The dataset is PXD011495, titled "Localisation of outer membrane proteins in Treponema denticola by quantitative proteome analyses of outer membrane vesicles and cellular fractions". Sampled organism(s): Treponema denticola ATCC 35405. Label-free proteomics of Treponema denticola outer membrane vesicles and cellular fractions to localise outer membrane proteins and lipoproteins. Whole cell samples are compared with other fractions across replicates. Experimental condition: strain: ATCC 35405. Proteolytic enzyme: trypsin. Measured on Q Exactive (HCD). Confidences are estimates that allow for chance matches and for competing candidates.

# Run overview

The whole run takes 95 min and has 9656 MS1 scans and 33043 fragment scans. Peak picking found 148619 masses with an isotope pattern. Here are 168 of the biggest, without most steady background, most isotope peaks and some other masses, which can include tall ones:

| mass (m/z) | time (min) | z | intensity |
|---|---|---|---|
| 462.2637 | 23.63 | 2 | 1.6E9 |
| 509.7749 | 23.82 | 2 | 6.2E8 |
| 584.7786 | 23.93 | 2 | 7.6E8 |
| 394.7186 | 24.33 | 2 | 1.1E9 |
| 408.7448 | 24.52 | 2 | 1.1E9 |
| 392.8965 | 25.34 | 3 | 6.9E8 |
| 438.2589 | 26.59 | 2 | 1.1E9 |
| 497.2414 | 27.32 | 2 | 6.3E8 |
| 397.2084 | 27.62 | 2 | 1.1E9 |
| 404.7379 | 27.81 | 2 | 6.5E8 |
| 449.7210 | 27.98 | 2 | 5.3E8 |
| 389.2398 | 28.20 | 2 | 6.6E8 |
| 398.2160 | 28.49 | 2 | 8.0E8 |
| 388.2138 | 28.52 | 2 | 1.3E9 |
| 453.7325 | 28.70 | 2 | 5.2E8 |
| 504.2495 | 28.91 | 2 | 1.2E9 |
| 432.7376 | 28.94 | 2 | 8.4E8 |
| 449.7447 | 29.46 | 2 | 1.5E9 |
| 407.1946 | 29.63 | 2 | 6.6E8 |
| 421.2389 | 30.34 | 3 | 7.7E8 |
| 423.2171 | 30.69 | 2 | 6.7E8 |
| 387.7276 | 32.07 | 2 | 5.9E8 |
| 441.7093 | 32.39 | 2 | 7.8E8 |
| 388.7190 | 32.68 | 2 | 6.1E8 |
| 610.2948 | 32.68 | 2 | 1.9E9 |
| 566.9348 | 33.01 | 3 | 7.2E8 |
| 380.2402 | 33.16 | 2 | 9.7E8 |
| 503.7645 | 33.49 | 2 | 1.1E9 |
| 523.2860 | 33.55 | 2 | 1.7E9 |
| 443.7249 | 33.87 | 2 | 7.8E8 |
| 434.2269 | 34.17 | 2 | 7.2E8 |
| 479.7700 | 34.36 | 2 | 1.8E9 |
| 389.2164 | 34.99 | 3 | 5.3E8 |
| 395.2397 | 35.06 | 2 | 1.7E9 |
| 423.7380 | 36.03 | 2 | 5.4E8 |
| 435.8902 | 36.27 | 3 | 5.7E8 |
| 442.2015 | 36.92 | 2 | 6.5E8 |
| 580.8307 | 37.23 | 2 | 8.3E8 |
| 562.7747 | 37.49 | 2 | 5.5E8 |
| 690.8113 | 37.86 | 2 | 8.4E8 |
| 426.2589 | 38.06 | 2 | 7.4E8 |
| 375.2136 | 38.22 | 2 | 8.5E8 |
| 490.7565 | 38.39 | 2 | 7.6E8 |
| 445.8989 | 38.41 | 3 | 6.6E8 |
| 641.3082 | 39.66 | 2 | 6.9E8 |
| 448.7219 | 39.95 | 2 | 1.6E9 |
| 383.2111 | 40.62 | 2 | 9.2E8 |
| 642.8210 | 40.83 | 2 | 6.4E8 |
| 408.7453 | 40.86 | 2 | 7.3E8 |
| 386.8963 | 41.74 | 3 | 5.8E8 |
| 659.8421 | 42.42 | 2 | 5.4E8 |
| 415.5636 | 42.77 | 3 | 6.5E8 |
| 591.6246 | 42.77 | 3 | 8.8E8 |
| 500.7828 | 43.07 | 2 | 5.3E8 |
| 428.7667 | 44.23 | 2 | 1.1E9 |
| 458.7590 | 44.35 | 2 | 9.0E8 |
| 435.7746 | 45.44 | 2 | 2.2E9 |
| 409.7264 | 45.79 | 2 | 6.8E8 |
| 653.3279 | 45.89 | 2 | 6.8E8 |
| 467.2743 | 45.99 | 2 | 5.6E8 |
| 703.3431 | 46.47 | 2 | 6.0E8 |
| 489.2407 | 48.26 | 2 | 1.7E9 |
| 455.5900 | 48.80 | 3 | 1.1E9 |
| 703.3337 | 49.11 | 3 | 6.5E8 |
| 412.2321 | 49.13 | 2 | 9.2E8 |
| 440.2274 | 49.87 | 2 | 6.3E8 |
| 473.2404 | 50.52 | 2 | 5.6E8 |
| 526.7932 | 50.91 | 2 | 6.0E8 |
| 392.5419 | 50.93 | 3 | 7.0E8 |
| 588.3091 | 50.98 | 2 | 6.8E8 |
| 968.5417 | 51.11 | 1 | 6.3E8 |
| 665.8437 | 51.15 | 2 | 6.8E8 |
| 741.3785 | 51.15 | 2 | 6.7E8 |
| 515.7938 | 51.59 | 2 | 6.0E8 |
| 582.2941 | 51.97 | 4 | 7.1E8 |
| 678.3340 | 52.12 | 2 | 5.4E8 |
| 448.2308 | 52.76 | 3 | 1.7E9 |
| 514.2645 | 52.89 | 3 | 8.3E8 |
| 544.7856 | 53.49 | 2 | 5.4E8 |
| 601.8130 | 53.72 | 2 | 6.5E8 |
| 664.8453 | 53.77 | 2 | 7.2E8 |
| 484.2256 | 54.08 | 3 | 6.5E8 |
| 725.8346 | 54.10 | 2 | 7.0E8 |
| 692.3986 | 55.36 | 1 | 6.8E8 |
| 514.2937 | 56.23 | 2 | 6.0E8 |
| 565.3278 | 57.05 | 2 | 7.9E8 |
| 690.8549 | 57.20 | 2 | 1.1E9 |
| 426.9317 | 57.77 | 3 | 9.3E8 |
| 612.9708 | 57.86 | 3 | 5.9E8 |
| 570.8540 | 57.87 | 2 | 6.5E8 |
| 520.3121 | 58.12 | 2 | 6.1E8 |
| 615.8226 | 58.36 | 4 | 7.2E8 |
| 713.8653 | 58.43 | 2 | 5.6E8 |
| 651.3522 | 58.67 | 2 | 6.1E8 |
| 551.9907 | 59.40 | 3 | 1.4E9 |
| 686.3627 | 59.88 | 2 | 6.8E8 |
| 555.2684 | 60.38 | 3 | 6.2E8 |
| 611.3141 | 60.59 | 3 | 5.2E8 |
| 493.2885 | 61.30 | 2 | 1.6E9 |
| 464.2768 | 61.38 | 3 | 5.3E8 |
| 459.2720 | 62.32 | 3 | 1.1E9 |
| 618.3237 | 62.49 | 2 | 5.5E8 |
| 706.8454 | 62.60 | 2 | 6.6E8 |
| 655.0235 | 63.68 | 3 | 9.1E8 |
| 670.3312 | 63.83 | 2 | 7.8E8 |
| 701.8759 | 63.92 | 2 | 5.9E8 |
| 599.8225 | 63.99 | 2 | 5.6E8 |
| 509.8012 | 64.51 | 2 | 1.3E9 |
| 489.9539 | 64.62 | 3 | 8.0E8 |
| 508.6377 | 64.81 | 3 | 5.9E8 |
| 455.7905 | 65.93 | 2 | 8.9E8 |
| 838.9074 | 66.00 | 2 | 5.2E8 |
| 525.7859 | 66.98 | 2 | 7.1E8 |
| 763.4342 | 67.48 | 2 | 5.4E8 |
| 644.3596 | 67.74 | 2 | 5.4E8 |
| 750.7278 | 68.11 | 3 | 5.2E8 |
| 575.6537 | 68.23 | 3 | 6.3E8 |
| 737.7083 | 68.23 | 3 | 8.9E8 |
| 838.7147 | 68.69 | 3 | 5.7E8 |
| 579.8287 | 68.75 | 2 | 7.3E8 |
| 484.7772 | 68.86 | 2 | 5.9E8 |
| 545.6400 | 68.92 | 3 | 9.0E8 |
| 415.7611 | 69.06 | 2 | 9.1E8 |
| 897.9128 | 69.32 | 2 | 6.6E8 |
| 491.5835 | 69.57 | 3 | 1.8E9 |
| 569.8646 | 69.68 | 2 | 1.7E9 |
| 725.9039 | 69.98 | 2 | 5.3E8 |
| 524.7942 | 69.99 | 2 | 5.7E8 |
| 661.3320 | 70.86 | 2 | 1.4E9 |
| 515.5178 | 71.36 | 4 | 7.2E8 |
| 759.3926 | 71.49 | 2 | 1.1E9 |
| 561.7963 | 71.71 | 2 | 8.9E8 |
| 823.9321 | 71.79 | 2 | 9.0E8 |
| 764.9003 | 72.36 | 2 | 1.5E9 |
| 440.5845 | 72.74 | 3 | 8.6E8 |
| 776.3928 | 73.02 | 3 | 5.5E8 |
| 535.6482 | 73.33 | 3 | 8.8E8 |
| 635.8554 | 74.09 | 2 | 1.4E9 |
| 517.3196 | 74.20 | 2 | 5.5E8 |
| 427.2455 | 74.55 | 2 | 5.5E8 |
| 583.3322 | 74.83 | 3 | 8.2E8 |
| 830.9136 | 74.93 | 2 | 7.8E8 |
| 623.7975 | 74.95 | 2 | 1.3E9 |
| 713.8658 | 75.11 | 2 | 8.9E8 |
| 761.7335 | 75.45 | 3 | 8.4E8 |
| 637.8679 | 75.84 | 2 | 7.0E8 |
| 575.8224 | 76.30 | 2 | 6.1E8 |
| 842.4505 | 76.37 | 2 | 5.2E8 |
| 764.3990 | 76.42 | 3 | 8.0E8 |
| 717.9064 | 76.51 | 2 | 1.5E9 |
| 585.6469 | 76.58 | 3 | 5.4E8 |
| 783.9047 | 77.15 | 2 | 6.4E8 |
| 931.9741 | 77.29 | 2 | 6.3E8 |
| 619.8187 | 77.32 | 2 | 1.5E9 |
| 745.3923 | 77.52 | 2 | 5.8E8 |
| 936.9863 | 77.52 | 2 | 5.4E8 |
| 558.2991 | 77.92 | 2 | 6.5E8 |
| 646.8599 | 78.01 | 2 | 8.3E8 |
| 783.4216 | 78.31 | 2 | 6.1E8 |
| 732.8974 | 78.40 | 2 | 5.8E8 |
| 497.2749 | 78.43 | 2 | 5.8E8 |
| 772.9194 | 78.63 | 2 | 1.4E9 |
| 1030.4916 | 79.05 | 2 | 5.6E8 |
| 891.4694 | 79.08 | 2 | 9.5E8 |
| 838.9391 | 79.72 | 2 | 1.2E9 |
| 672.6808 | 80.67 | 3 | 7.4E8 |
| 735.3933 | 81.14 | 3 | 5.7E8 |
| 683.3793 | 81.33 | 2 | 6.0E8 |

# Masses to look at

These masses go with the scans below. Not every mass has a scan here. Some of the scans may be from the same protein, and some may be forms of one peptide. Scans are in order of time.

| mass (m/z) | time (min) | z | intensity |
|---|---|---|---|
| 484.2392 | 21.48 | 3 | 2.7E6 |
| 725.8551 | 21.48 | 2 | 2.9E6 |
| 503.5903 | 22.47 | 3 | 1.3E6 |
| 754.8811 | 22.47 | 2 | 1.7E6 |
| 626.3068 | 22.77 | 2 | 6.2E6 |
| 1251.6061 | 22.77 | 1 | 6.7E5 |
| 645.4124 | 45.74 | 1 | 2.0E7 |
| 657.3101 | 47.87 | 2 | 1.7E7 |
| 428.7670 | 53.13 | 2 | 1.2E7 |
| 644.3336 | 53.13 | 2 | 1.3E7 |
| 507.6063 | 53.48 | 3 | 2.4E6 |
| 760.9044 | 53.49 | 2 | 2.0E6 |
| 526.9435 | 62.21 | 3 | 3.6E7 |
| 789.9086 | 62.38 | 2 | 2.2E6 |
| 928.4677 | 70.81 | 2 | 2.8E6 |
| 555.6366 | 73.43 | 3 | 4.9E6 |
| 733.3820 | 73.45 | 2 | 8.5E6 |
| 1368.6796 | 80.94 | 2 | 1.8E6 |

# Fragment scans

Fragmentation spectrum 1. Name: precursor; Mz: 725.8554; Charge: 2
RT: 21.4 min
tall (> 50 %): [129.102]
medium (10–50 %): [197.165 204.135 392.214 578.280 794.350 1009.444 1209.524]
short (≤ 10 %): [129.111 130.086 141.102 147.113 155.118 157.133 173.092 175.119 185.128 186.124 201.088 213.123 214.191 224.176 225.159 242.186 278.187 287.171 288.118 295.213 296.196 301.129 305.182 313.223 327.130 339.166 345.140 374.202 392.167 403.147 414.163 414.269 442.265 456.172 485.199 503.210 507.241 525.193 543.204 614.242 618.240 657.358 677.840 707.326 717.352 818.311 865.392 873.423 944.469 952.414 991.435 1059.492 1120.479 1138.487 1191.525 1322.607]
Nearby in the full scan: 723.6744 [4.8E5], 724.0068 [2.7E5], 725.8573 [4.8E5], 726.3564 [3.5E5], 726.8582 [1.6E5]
Matches:
* KLAEGSASEADSTGK (prob. 99%)
What each peak is: y1 (147.113), y2 (204.135), y3 (305.182), y4 (392.214), y5 (507.241), y6 (578.280), y7 (707.326), y8 (794.350), y9 (865.392), y10 (952.414), y11 (1009.444), y12 (1138.487), y13 (1209.524), y14 (1322.607), b2 (242.186), b3 (313.223), b4 (442.265), b7 (657.358), b9 (873.423), b10 (944.469), b11 (1059.492), y1-H2O (129.102), y1-NH3 (130.086), y2-H2O (186.124), y3-H2O (287.171), y4-H2O (374.202), y11-H2O (991.435), y12-H2O (1120.479), b2-H2O (224.176), b2-NH3 (225.159), b3-H2O (295.213), b3-NH3 (296.196), a2 (214.191), a4 (414.269), internal LA-CO (157.133), internal AE-CO (173.092), internal LA (185.128), internal AE (201.088), internal ASE (288.118), internal AEGS (345.140), internal SEAD (403.147)

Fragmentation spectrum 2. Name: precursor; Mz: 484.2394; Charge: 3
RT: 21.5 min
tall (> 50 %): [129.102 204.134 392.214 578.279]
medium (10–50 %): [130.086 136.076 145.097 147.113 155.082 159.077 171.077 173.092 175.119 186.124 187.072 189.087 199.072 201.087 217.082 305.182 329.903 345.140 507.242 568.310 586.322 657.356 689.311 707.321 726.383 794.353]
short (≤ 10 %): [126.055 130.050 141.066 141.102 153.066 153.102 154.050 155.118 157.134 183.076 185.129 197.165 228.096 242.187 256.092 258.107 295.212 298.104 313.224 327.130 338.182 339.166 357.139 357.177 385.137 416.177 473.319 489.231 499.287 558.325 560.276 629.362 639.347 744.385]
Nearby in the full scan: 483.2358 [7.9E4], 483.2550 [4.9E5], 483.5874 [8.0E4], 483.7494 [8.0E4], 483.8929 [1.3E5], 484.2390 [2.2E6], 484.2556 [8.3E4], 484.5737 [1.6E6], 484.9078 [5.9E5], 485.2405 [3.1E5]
Same neutral mass as scan 1, at another charge and at about the same time. The peaks in common include scan 1's y1, y2, y3, y4, y5, y6, y7 and y8.
Matches:
* KLAEGSASEADSTGK (prob. 99%)
What each peak is: y1 (147.113), y2 (204.134), y3 (305.182), y4 (392.214), y5 (507.242), y6 (578.279), y7 (707.321), y8 (794.353), b2 (242.187), b3 (313.224), b5 (499.287), b6 (586.322), b7 (657.356), b8 (744.385), y1-H2O (129.102), y1-NH3 (130.086), y2-H2O (186.124), y5-H2O (489.231), y7-H2O (689.311), b3-H2O (295.212), b6-H2O (568.310), b7-H2O (639.347), b8-H2O (726.383), a6 (558.325), a7 (629.362), internal SA-H2O (141.066), internal LA-CO (157.134), internal SA (159.077), internal ST-H2O (171.077), internal AE-CO (173.092), internal AE-H2O (183.076), internal LA (185.129), internal EG (187.072), internal ST (189.087), internal SE-H2O (199.072), internal AE (201.087), internal SE (217.082), internal AEG (258.107), internal AEGS (345.140)

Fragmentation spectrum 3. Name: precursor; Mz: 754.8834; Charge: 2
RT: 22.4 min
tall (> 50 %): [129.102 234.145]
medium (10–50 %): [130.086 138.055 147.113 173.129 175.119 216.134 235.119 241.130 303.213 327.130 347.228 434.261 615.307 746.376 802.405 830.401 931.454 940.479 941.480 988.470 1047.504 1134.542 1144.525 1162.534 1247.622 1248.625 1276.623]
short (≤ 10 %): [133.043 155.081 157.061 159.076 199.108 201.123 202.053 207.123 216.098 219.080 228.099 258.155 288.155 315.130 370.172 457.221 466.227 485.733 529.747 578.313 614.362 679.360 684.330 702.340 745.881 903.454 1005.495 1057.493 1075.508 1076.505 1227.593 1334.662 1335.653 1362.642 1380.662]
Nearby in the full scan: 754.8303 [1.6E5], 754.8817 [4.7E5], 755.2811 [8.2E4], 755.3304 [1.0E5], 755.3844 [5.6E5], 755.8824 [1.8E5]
Matches:
* TREVESQTGSSISK (prob. 99%)
What each peak is: y1 (147.113), y2 (234.145), y3 (347.228), y4 (434.261), y6 (578.313), y7 (679.360), b2 (258.155), b5 (615.307), b6 (702.340), b7 (830.401), b8 (931.454), b8²⁺ (466.227), b9 (988.470), b10 (1075.508), b11 (1162.534), b13 (1362.642), y1-H2O (129.102), y1-NH3 (130.086), y2-H2O (216.134), b2-NH3 (241.130), b3-NH3 (370.172), b6-H2O (684.330), b8-H2O²⁺ (457.221), b9-H2O²⁺ (485.733), b10-H2O (1057.493), b11-H2O (1144.525), a7 (802.405), a8 (903.454), a10 (1047.504), a11 (1134.542), a13 (1334.662), precursor-H2O²⁺ (745.881), precursor-NH3²⁺ (746.376), internal TG (159.076), internal SI-CO (173.129), internal SI (201.123), internal SQ (216.098), internal SSI (288.155), b10+i (1076.505)

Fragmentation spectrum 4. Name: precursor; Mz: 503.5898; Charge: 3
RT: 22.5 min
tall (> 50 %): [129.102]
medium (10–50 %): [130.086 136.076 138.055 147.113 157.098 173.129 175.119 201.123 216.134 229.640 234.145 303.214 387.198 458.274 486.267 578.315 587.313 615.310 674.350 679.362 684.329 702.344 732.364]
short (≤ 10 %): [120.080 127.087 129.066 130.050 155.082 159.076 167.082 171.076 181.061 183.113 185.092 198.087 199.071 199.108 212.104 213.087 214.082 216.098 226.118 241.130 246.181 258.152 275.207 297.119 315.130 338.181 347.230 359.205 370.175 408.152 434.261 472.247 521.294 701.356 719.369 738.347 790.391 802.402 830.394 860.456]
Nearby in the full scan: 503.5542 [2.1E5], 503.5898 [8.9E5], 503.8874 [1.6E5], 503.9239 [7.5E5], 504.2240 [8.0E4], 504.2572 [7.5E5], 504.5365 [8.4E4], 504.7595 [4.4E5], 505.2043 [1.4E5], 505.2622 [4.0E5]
Same neutral mass as scan 3, in a different charge state and at about the same time. The peaks in common include scan 3's b6, b7, y1, y2, y3, y4, y6 and y7.
Matches:
* TREVESQTGSSISK (prob. 99%)
What each peak is: y1 (147.113), y2 (234.145), y3 (347.230), y4 (434.261), y5 (521.294), y6 (578.315), y7 (679.362), b3 (387.198), b4 (486.267), b5 (615.310), b6 (702.344), b7 (830.394), y1-H2O (129.102), y1-NH3 (130.086), y2-H2O (216.134), y8-NH3 (790.391), b2-NH3 (241.130), b3-NH3 (370.175), b6-H2O (684.329), a3 (359.205), a4 (458.274), a5 (587.313), a6 (674.350), a7 (802.402), internal TG (159.076), internal SI-CO (173.129), internal SI-H2O (183.113), internal SQ-H2O (198.087), internal SI (201.123), internal SQ (216.098)

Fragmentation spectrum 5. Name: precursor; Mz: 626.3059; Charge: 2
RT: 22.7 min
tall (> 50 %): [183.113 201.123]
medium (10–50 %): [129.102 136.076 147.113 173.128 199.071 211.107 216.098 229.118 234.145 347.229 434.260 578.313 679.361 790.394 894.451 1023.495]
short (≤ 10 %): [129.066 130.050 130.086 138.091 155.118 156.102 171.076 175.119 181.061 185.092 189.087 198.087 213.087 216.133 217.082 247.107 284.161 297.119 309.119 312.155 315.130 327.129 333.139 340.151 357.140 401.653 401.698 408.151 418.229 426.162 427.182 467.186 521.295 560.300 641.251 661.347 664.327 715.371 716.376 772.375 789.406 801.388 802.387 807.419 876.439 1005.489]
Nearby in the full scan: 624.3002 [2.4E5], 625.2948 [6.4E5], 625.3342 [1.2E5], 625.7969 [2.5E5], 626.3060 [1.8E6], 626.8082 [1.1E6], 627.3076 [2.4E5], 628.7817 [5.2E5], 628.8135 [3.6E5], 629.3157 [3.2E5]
Compared with scan 4, the neutral mass is about 257.15 Da lighter. Shared peaks include scan 4's y1, y2, y3, y4, y5, y6 and y7. Shifted by that mass: that scan's b4 to 229.118 (b2 here).
Matches:
* EVESQTGSSISK (prob. 99%)
What each peak is: y1 (147.113), y2 (234.145), y3 (347.229), y4 (434.260), y5 (521.295), y6 (578.313), y7 (679.361), y8 (807.419), y9 (894.451), y10 (1023.495), b2 (229.118), y1-H2O (129.102), y1-NH3 (130.086), y2-H2O (216.133), y6-H2O (560.300), y7-H2O (661.347), y8-H2O (789.406), y8-NH3 (790.394), y9-H2O (876.439), y10-H2O (1005.489), b2-H2O (211.107), b3-H2O (340.151), b4-H2O (427.182), a2 (201.123), internal ES-CO (189.087), internal SQ-H2O (198.087), internal ES-H2O (199.071), internal SQ (216.098), internal ES (217.082), internal TGSS (333.139)

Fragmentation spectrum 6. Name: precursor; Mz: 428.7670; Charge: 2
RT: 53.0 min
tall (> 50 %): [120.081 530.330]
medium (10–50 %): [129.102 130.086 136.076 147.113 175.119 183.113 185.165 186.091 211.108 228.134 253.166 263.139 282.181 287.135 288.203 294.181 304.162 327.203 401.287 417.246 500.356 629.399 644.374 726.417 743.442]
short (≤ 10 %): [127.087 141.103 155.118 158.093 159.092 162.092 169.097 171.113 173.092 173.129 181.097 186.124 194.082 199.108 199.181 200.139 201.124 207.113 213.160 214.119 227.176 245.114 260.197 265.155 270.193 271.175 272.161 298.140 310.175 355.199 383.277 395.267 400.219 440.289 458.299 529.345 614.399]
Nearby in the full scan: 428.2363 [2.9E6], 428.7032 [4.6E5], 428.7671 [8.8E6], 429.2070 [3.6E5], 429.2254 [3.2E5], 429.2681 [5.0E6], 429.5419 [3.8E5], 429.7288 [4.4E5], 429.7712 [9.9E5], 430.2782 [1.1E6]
Matches:
* LNVLIRE (prob. 90%)
What each peak is: y2 (304.162), y3 (417.246), y4 (530.330), y5 (629.399), y6 (743.442), b2 (228.134), b3 (327.203), b4 (440.289), y2-NH3 (287.135), y3-NH3 (400.219), y6-NH3 (726.417), b2-NH3 (211.108), b3-NH3 (310.175), a2 (200.139), internal LIR (383.277)

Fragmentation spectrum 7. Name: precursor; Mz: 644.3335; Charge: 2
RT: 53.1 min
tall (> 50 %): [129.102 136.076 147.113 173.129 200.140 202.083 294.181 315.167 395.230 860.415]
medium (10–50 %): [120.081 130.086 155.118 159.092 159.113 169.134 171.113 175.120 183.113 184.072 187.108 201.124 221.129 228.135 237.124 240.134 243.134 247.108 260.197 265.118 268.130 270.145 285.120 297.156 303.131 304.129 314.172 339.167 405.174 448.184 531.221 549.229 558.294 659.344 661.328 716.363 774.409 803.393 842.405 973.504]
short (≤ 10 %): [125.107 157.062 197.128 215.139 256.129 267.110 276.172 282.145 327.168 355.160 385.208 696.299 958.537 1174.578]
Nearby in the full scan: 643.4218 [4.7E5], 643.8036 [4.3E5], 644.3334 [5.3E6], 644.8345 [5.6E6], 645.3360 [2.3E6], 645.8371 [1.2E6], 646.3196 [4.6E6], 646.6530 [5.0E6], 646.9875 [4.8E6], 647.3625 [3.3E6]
Matches:
* LSNLGSGTYTFK (prob. 99%)
What each peak is: y1 (147.113), y2 (294.181), y3 (395.230), y4 (558.294), y5 (659.344), y6 (716.363), y7 (803.393), y8 (860.415), y9 (973.504), y11 (1174.578), b2 (201.124), b3 (315.167), y1-H2O (129.102), y1-NH3 (130.086), y2-H2O (276.172), y8-H2O (842.405), b2-H2O (183.113), b3-H2O (297.156), a2 (173.129), internal LG (171.113), internal SN-H2O (184.072), internal NL-CO (200.140), internal SN (202.083), internal NL (228.135), internal TY-CO (237.124), internal TY-H2O (247.108), internal TY (265.118), internal GSGT (303.131), imm F (120.081), imm Y (136.076)

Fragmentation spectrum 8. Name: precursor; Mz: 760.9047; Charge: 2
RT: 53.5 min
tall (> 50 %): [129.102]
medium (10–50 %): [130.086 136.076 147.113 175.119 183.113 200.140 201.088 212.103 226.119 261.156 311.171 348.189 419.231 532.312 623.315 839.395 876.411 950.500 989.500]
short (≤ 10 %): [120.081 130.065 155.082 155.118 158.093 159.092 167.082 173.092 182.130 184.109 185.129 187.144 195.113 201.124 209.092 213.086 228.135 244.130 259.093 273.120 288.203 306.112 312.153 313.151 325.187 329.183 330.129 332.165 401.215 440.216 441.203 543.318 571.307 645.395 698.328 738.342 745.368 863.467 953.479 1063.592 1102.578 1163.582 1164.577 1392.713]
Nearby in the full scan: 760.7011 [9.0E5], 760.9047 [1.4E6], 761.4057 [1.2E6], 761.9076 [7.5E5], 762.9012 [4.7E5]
Matches:
* KAEELSSMLIASNK (prob. 99%)
What each peak is: y1 (147.113), y2 (261.156), y3 (348.189), y4 (419.231), y5 (532.312), y6 (645.395), y8 (863.467), y9 (950.500), y10 (1063.592), y13 (1392.713), b2 (200.140), b3 (329.183), b5 (571.307), b7 (745.368), b8 (876.411), b9 (989.500), b10 (1102.578), y1-H2O (129.102), y1-NH3 (130.086), y2-NH3 (244.130), y4-H2O (401.215), b2-H2O (182.130), b2-NH3 (183.113), b3-H2O (311.171), b3-NH3 (312.153), b4-H2O (440.216), b4-NH3 (441.203), a5 (543.318), internal AE-CO (173.092), internal IA (185.129), internal AE (201.088), internal LS (201.124), internal EE (259.093), internal ASN (273.120), internal SSM (306.112), internal AEE (330.129), internal SML (332.165)

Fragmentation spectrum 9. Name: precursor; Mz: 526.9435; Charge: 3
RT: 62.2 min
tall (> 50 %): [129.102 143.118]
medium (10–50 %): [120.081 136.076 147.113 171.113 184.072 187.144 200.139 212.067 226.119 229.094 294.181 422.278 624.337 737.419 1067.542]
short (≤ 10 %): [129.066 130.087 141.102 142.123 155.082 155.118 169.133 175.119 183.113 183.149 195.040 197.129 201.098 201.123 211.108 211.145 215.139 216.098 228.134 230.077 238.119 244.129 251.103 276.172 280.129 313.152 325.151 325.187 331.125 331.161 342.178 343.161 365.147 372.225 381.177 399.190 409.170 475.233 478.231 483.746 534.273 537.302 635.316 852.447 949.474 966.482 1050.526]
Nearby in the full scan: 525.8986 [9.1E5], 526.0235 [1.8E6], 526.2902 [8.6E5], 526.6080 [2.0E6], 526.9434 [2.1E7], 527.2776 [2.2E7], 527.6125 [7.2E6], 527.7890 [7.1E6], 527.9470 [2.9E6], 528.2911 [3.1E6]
Matches:
* GLNNLTNDLSDKFK (prob. 99%)
What each peak is: y1 (147.113), y2 (294.181), y3 (422.278), y4 (537.302), y5 (624.337), y6 (737.419), y7 (852.447), y8 (966.482), y8²⁺ (483.746), y9 (1067.542), y9²⁺ (534.273), b2 (171.113), y1-H2O (129.102), y1-NH3 (130.087), y2-H2O (276.172), y8-NH3 (949.474), y8-NH3²⁺ (475.233), y9-NH3 (1050.526), a2 (143.118), internal LS-H2O (183.113), internal LT-CO (187.144), internal LT-H2O (197.129), internal LN-CO (200.139), internal NN-CO (201.098), internal LS (201.123), internal LT (215.139), internal TN (216.098), internal LN (228.134), internal NN (229.094), internal ND (230.077), internal DK (244.129), internal SDK-H2O (313.152), internal TND (331.125), internal SDK (331.161), internal LNN (342.178), internal NDL (343.161), internal SDKF (478.231), imm F (120.081)

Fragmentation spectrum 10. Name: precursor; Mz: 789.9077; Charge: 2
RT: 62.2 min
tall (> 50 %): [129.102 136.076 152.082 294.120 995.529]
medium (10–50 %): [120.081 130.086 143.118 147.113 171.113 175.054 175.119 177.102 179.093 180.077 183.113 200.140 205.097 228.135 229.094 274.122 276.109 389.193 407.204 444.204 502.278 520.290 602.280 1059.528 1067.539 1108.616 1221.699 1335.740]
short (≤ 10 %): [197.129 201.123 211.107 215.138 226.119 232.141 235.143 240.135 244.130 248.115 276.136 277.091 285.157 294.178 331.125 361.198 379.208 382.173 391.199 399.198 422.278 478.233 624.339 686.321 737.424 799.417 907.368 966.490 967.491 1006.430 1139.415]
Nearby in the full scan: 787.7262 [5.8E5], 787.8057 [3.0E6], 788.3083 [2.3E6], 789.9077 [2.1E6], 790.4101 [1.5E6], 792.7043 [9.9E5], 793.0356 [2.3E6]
The same neutral mass as scan 9, in a different charge state and at about the same time. Recurring here: scan 9's b2, y1, y2, y3, y5, y6, y8 and y9.
Matches:
* GLNNLTNDLSDKFK (prob. 99%)
What each peak is: y1 (147.113), y2 (294.178), y3 (422.278), y5 (624.339), y6 (737.424), y8 (966.490), y9 (1067.539), b2 (171.113), b3 (285.157), b4 (399.198), y1-H2O (129.102), y1-NH3 (130.086), b4-NH3 (382.173), a2 (143.118), imm F (120.081), y8+i (967.491)

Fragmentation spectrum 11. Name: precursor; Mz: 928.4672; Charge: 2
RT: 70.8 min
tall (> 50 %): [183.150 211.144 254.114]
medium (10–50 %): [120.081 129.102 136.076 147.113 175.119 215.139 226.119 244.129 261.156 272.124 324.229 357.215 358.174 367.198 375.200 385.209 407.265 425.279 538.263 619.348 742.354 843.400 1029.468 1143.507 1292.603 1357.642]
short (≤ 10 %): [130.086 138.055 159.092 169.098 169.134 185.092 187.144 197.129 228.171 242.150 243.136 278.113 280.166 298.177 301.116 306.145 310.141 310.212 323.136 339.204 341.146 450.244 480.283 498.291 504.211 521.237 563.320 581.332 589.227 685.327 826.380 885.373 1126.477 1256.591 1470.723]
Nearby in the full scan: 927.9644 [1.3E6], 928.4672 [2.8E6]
Matches:
* SSPILTLNGETGFYNNK at M+1 (prob. 99%)
What each peak is: y1 (147.113), y2 (261.156), y3 (375.200), y4 (538.263), y5 (685.327), y6 (742.354), y7 (843.400), y9 (1029.468), y10 (1143.507), y11 (1256.591), y12 (1357.642), y13 (1470.723), b3 (272.124), b4 (385.209), b5 (498.291), y1-H2O (129.102), y1-NH3 (130.086), y3-NH3 (358.174), y4-NH3 (521.237), y7-NH3 (826.380), y10-NH3 (1126.477), b3-H2O (254.114), b4-H2O (367.198), b5-H2O (480.283), b6-H2O (581.332), a3 (244.129), a4 (357.215), internal PI-CO (183.150), internal SP (185.092), internal LT-CO (187.144), internal LT-H2O (197.129), internal PI (211.144), internal LT (215.139), internal YN (278.113), internal SPI-H2O (280.166), internal SPI (298.177), internal NGE (301.116), internal TGF (306.145), internal PIL (324.229), internal PILT (425.279), imm F (120.081), imm Y (136.076)

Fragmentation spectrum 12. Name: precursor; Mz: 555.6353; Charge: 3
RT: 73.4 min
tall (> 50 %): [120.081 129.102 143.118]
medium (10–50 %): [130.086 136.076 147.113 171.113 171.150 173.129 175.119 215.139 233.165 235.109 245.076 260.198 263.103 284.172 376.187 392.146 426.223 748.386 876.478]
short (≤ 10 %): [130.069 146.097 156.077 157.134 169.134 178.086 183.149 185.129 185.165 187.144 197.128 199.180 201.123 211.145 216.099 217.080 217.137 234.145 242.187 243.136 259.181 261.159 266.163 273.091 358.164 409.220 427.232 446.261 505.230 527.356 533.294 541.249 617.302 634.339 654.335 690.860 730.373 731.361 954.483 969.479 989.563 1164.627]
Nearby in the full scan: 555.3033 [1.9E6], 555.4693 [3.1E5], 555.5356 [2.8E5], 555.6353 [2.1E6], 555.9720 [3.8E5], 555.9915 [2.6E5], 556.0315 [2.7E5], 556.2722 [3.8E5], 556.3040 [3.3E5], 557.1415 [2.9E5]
Matches:
* GLLFDEIKNTSGELK at M+1 (prob. 99%)
What each peak is: y1 (147.113), y2 (260.198), y4 (446.261), y5 (533.294), y6 (634.339), y7 (748.386), y8 (876.478), y9 (989.563), y12²⁺ (690.860), b2 (171.113), y1-H2O (129.102), y1-NH3 (130.086), y2-H2O (242.187), y7-H2O (730.373), y7-NH3 (731.361), a2 (143.118), internal EI-CO (215.139), internal NT (216.099), internal LF-CO (233.165), internal FD-CO (235.109), internal EI (243.136), internal DE (245.076), internal LF (261.159), internal FD (263.103), internal DEI (358.164), internal LFD (376.187), internal FDE (392.146), internal LFDE (505.230), imm F (120.081)

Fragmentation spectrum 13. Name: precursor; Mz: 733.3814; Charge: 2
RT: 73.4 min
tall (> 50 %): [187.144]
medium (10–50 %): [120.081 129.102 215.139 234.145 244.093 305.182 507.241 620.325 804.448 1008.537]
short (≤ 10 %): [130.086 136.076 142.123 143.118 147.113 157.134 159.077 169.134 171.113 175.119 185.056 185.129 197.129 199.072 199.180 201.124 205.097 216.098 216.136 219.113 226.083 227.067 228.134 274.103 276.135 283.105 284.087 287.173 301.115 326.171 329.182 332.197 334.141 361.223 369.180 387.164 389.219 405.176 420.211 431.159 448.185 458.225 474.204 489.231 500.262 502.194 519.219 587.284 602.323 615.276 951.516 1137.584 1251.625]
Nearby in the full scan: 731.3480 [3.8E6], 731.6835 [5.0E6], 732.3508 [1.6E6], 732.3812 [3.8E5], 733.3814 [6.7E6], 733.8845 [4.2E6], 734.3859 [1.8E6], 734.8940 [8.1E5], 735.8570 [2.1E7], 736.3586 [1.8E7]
Matches:
* TINEGFALLSDASK (prob. 99%)
What each peak is: y1 (147.113), y2 (234.145), y3 (305.182), y4 (420.211), y5 (507.241), y6 (620.325), y8 (804.448), y9 (951.516), y10 (1008.537), y11 (1137.584), y12 (1251.625), b2 (215.139), b3 (329.182), b4 (458.225), y1-H2O (129.102), y1-NH3 (130.086), y2-H2O (216.136), y3-H2O (287.173), y5-H2O (489.231), b2-H2O (197.129), a2 (187.144), internal AL-CO (157.134), internal AS (159.077), internal AL (185.129), internal LS (201.124), internal GF (205.097), internal NE-CO (216.098), internal FA (219.113), internal NE-H2O (226.083), internal IN (228.134), internal NE (244.093), internal SDA (274.103), internal GFA (276.135), internal NEG-H2O (283.105), internal NEG (301.115), internal FAL (332.197), internal EGF (334.141), internal GFAL (389.219), internal EGFA (405.176), internal NEGF (448.185), imm F (120.081)

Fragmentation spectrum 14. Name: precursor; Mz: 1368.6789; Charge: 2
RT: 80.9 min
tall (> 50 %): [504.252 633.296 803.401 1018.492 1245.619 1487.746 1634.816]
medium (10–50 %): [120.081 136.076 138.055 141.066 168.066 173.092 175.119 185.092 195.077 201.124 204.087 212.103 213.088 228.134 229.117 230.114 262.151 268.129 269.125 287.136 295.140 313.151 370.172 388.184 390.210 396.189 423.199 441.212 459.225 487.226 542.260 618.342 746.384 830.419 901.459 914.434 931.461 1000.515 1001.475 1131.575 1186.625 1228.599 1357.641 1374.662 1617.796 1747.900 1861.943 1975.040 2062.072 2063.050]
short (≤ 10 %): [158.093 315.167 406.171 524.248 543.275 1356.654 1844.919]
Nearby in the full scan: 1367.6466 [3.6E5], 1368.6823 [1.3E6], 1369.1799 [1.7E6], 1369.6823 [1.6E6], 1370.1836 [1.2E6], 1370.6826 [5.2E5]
Matches:
* GTQTATDSLNLFLENISQGIENQSR (prob. 99%)
What each peak is: y1 (175.119), y2 (262.151), y3 (390.210), y4 (504.252), y5 (633.296), y6 (746.384), y7 (803.401), y8 (931.461), y9 (1018.492), y10 (1131.575), y11 (1245.619), y12 (1374.662), y13 (1487.746), y14 (1634.816), y15 (1747.900), y16 (1861.943), y17 (1975.040), y18 (2062.072), b3 (287.136), b4 (388.184), b5 (459.225), y1-NH3 (158.093), y4-NH3 (487.226), y8-NH3 (914.434), y9-NH3 (1001.475), y11-NH3 (1228.599), y12-H2O (1356.654), y12-NH3 (1357.641), y14-NH3 (1617.796), y16-NH3 (1844.919), b2-H2O (141.066), b3-H2O (269.125), b4-H2O (370.172), b5-H2O (441.212), b6-H2O (542.260), internal TA (173.092), internal SL (201.124), internal TQ-H2O (212.103), internal LN (228.134), internal TQ (230.114), internal SLN (315.167), imm F (120.081)

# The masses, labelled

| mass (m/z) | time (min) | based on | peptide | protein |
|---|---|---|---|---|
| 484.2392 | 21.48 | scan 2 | KLAEGSASEADSTGK | Methyl-accepting transducer domain-containing protein (Q73K32) |
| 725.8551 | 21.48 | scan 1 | KLAEGSASEADSTGK | Methyl-accepting transducer domain-containing protein (Q73K32) |
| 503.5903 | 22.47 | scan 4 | TREVESQTGSSISK | Methyl-accepting transducer domain-containing protein (Q73K32) |
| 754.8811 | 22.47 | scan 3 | TREVESQTGSSISK | Methyl-accepting transducer domain-containing protein (Q73K32) |
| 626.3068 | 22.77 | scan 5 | EVESQTGSSISK | Methyl-accepting transducer domain-containing protein (Q73K32) |
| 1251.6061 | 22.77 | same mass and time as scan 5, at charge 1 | EVESQTGSSISK | Methyl-accepting transducer domain-containing protein (Q73K32) |
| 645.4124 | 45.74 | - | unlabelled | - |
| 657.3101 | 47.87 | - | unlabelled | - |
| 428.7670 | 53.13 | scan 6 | LNVLIRE | Methyl-accepting transducer domain-containing protein (Q73K32) |
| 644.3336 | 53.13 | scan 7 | LSNLGSGTYTFK | Methyl-accepting transducer domain-containing protein (Q73K32) |
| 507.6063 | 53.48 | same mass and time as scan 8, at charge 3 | KAEELSSMLIASNK | Methyl-accepting transducer domain-containing protein (Q73K32) |
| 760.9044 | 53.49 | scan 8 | KAEELSSMLIASNK | Methyl-accepting transducer domain-containing protein (Q73K32) |
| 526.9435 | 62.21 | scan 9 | GLNNLTNDLSDKFK | Methyl-accepting transducer domain-containing protein (Q73K32) |
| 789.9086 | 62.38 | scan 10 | GLNNLTNDLSDKFK | Methyl-accepting transducer domain-containing protein (Q73K32) |
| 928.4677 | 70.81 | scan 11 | SSPILTLNGETGFYNNK at M+1 | Methyl-accepting transducer domain-containing protein (Q73K32) |
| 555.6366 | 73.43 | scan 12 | GLLFDEIKNTSGELK at M+1 | Methyl-accepting transducer domain-containing protein (Q73K32) |
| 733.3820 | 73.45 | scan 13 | TINEGFALLSDASK | Methyl-accepting transducer domain-containing protein (Q73K32) |
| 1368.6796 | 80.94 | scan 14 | GTQTATDSLNLFLENISQGIENQSR | Methyl-accepting transducer domain-containing protein (Q73K32) |

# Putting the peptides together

- Scans 1, 2, 3, 4, 5, 6, 7, 8, 9, 10, 11, 12, 13 and 14: 11 peptides of Methyl-accepting transducer domain-containing protein (TDE_2585, Q73K32). These scans cover residues 63-79, 111-122, 425-438, 441-455, 495-519, 530-557, 624-638 and 755-775 of its 775 residues.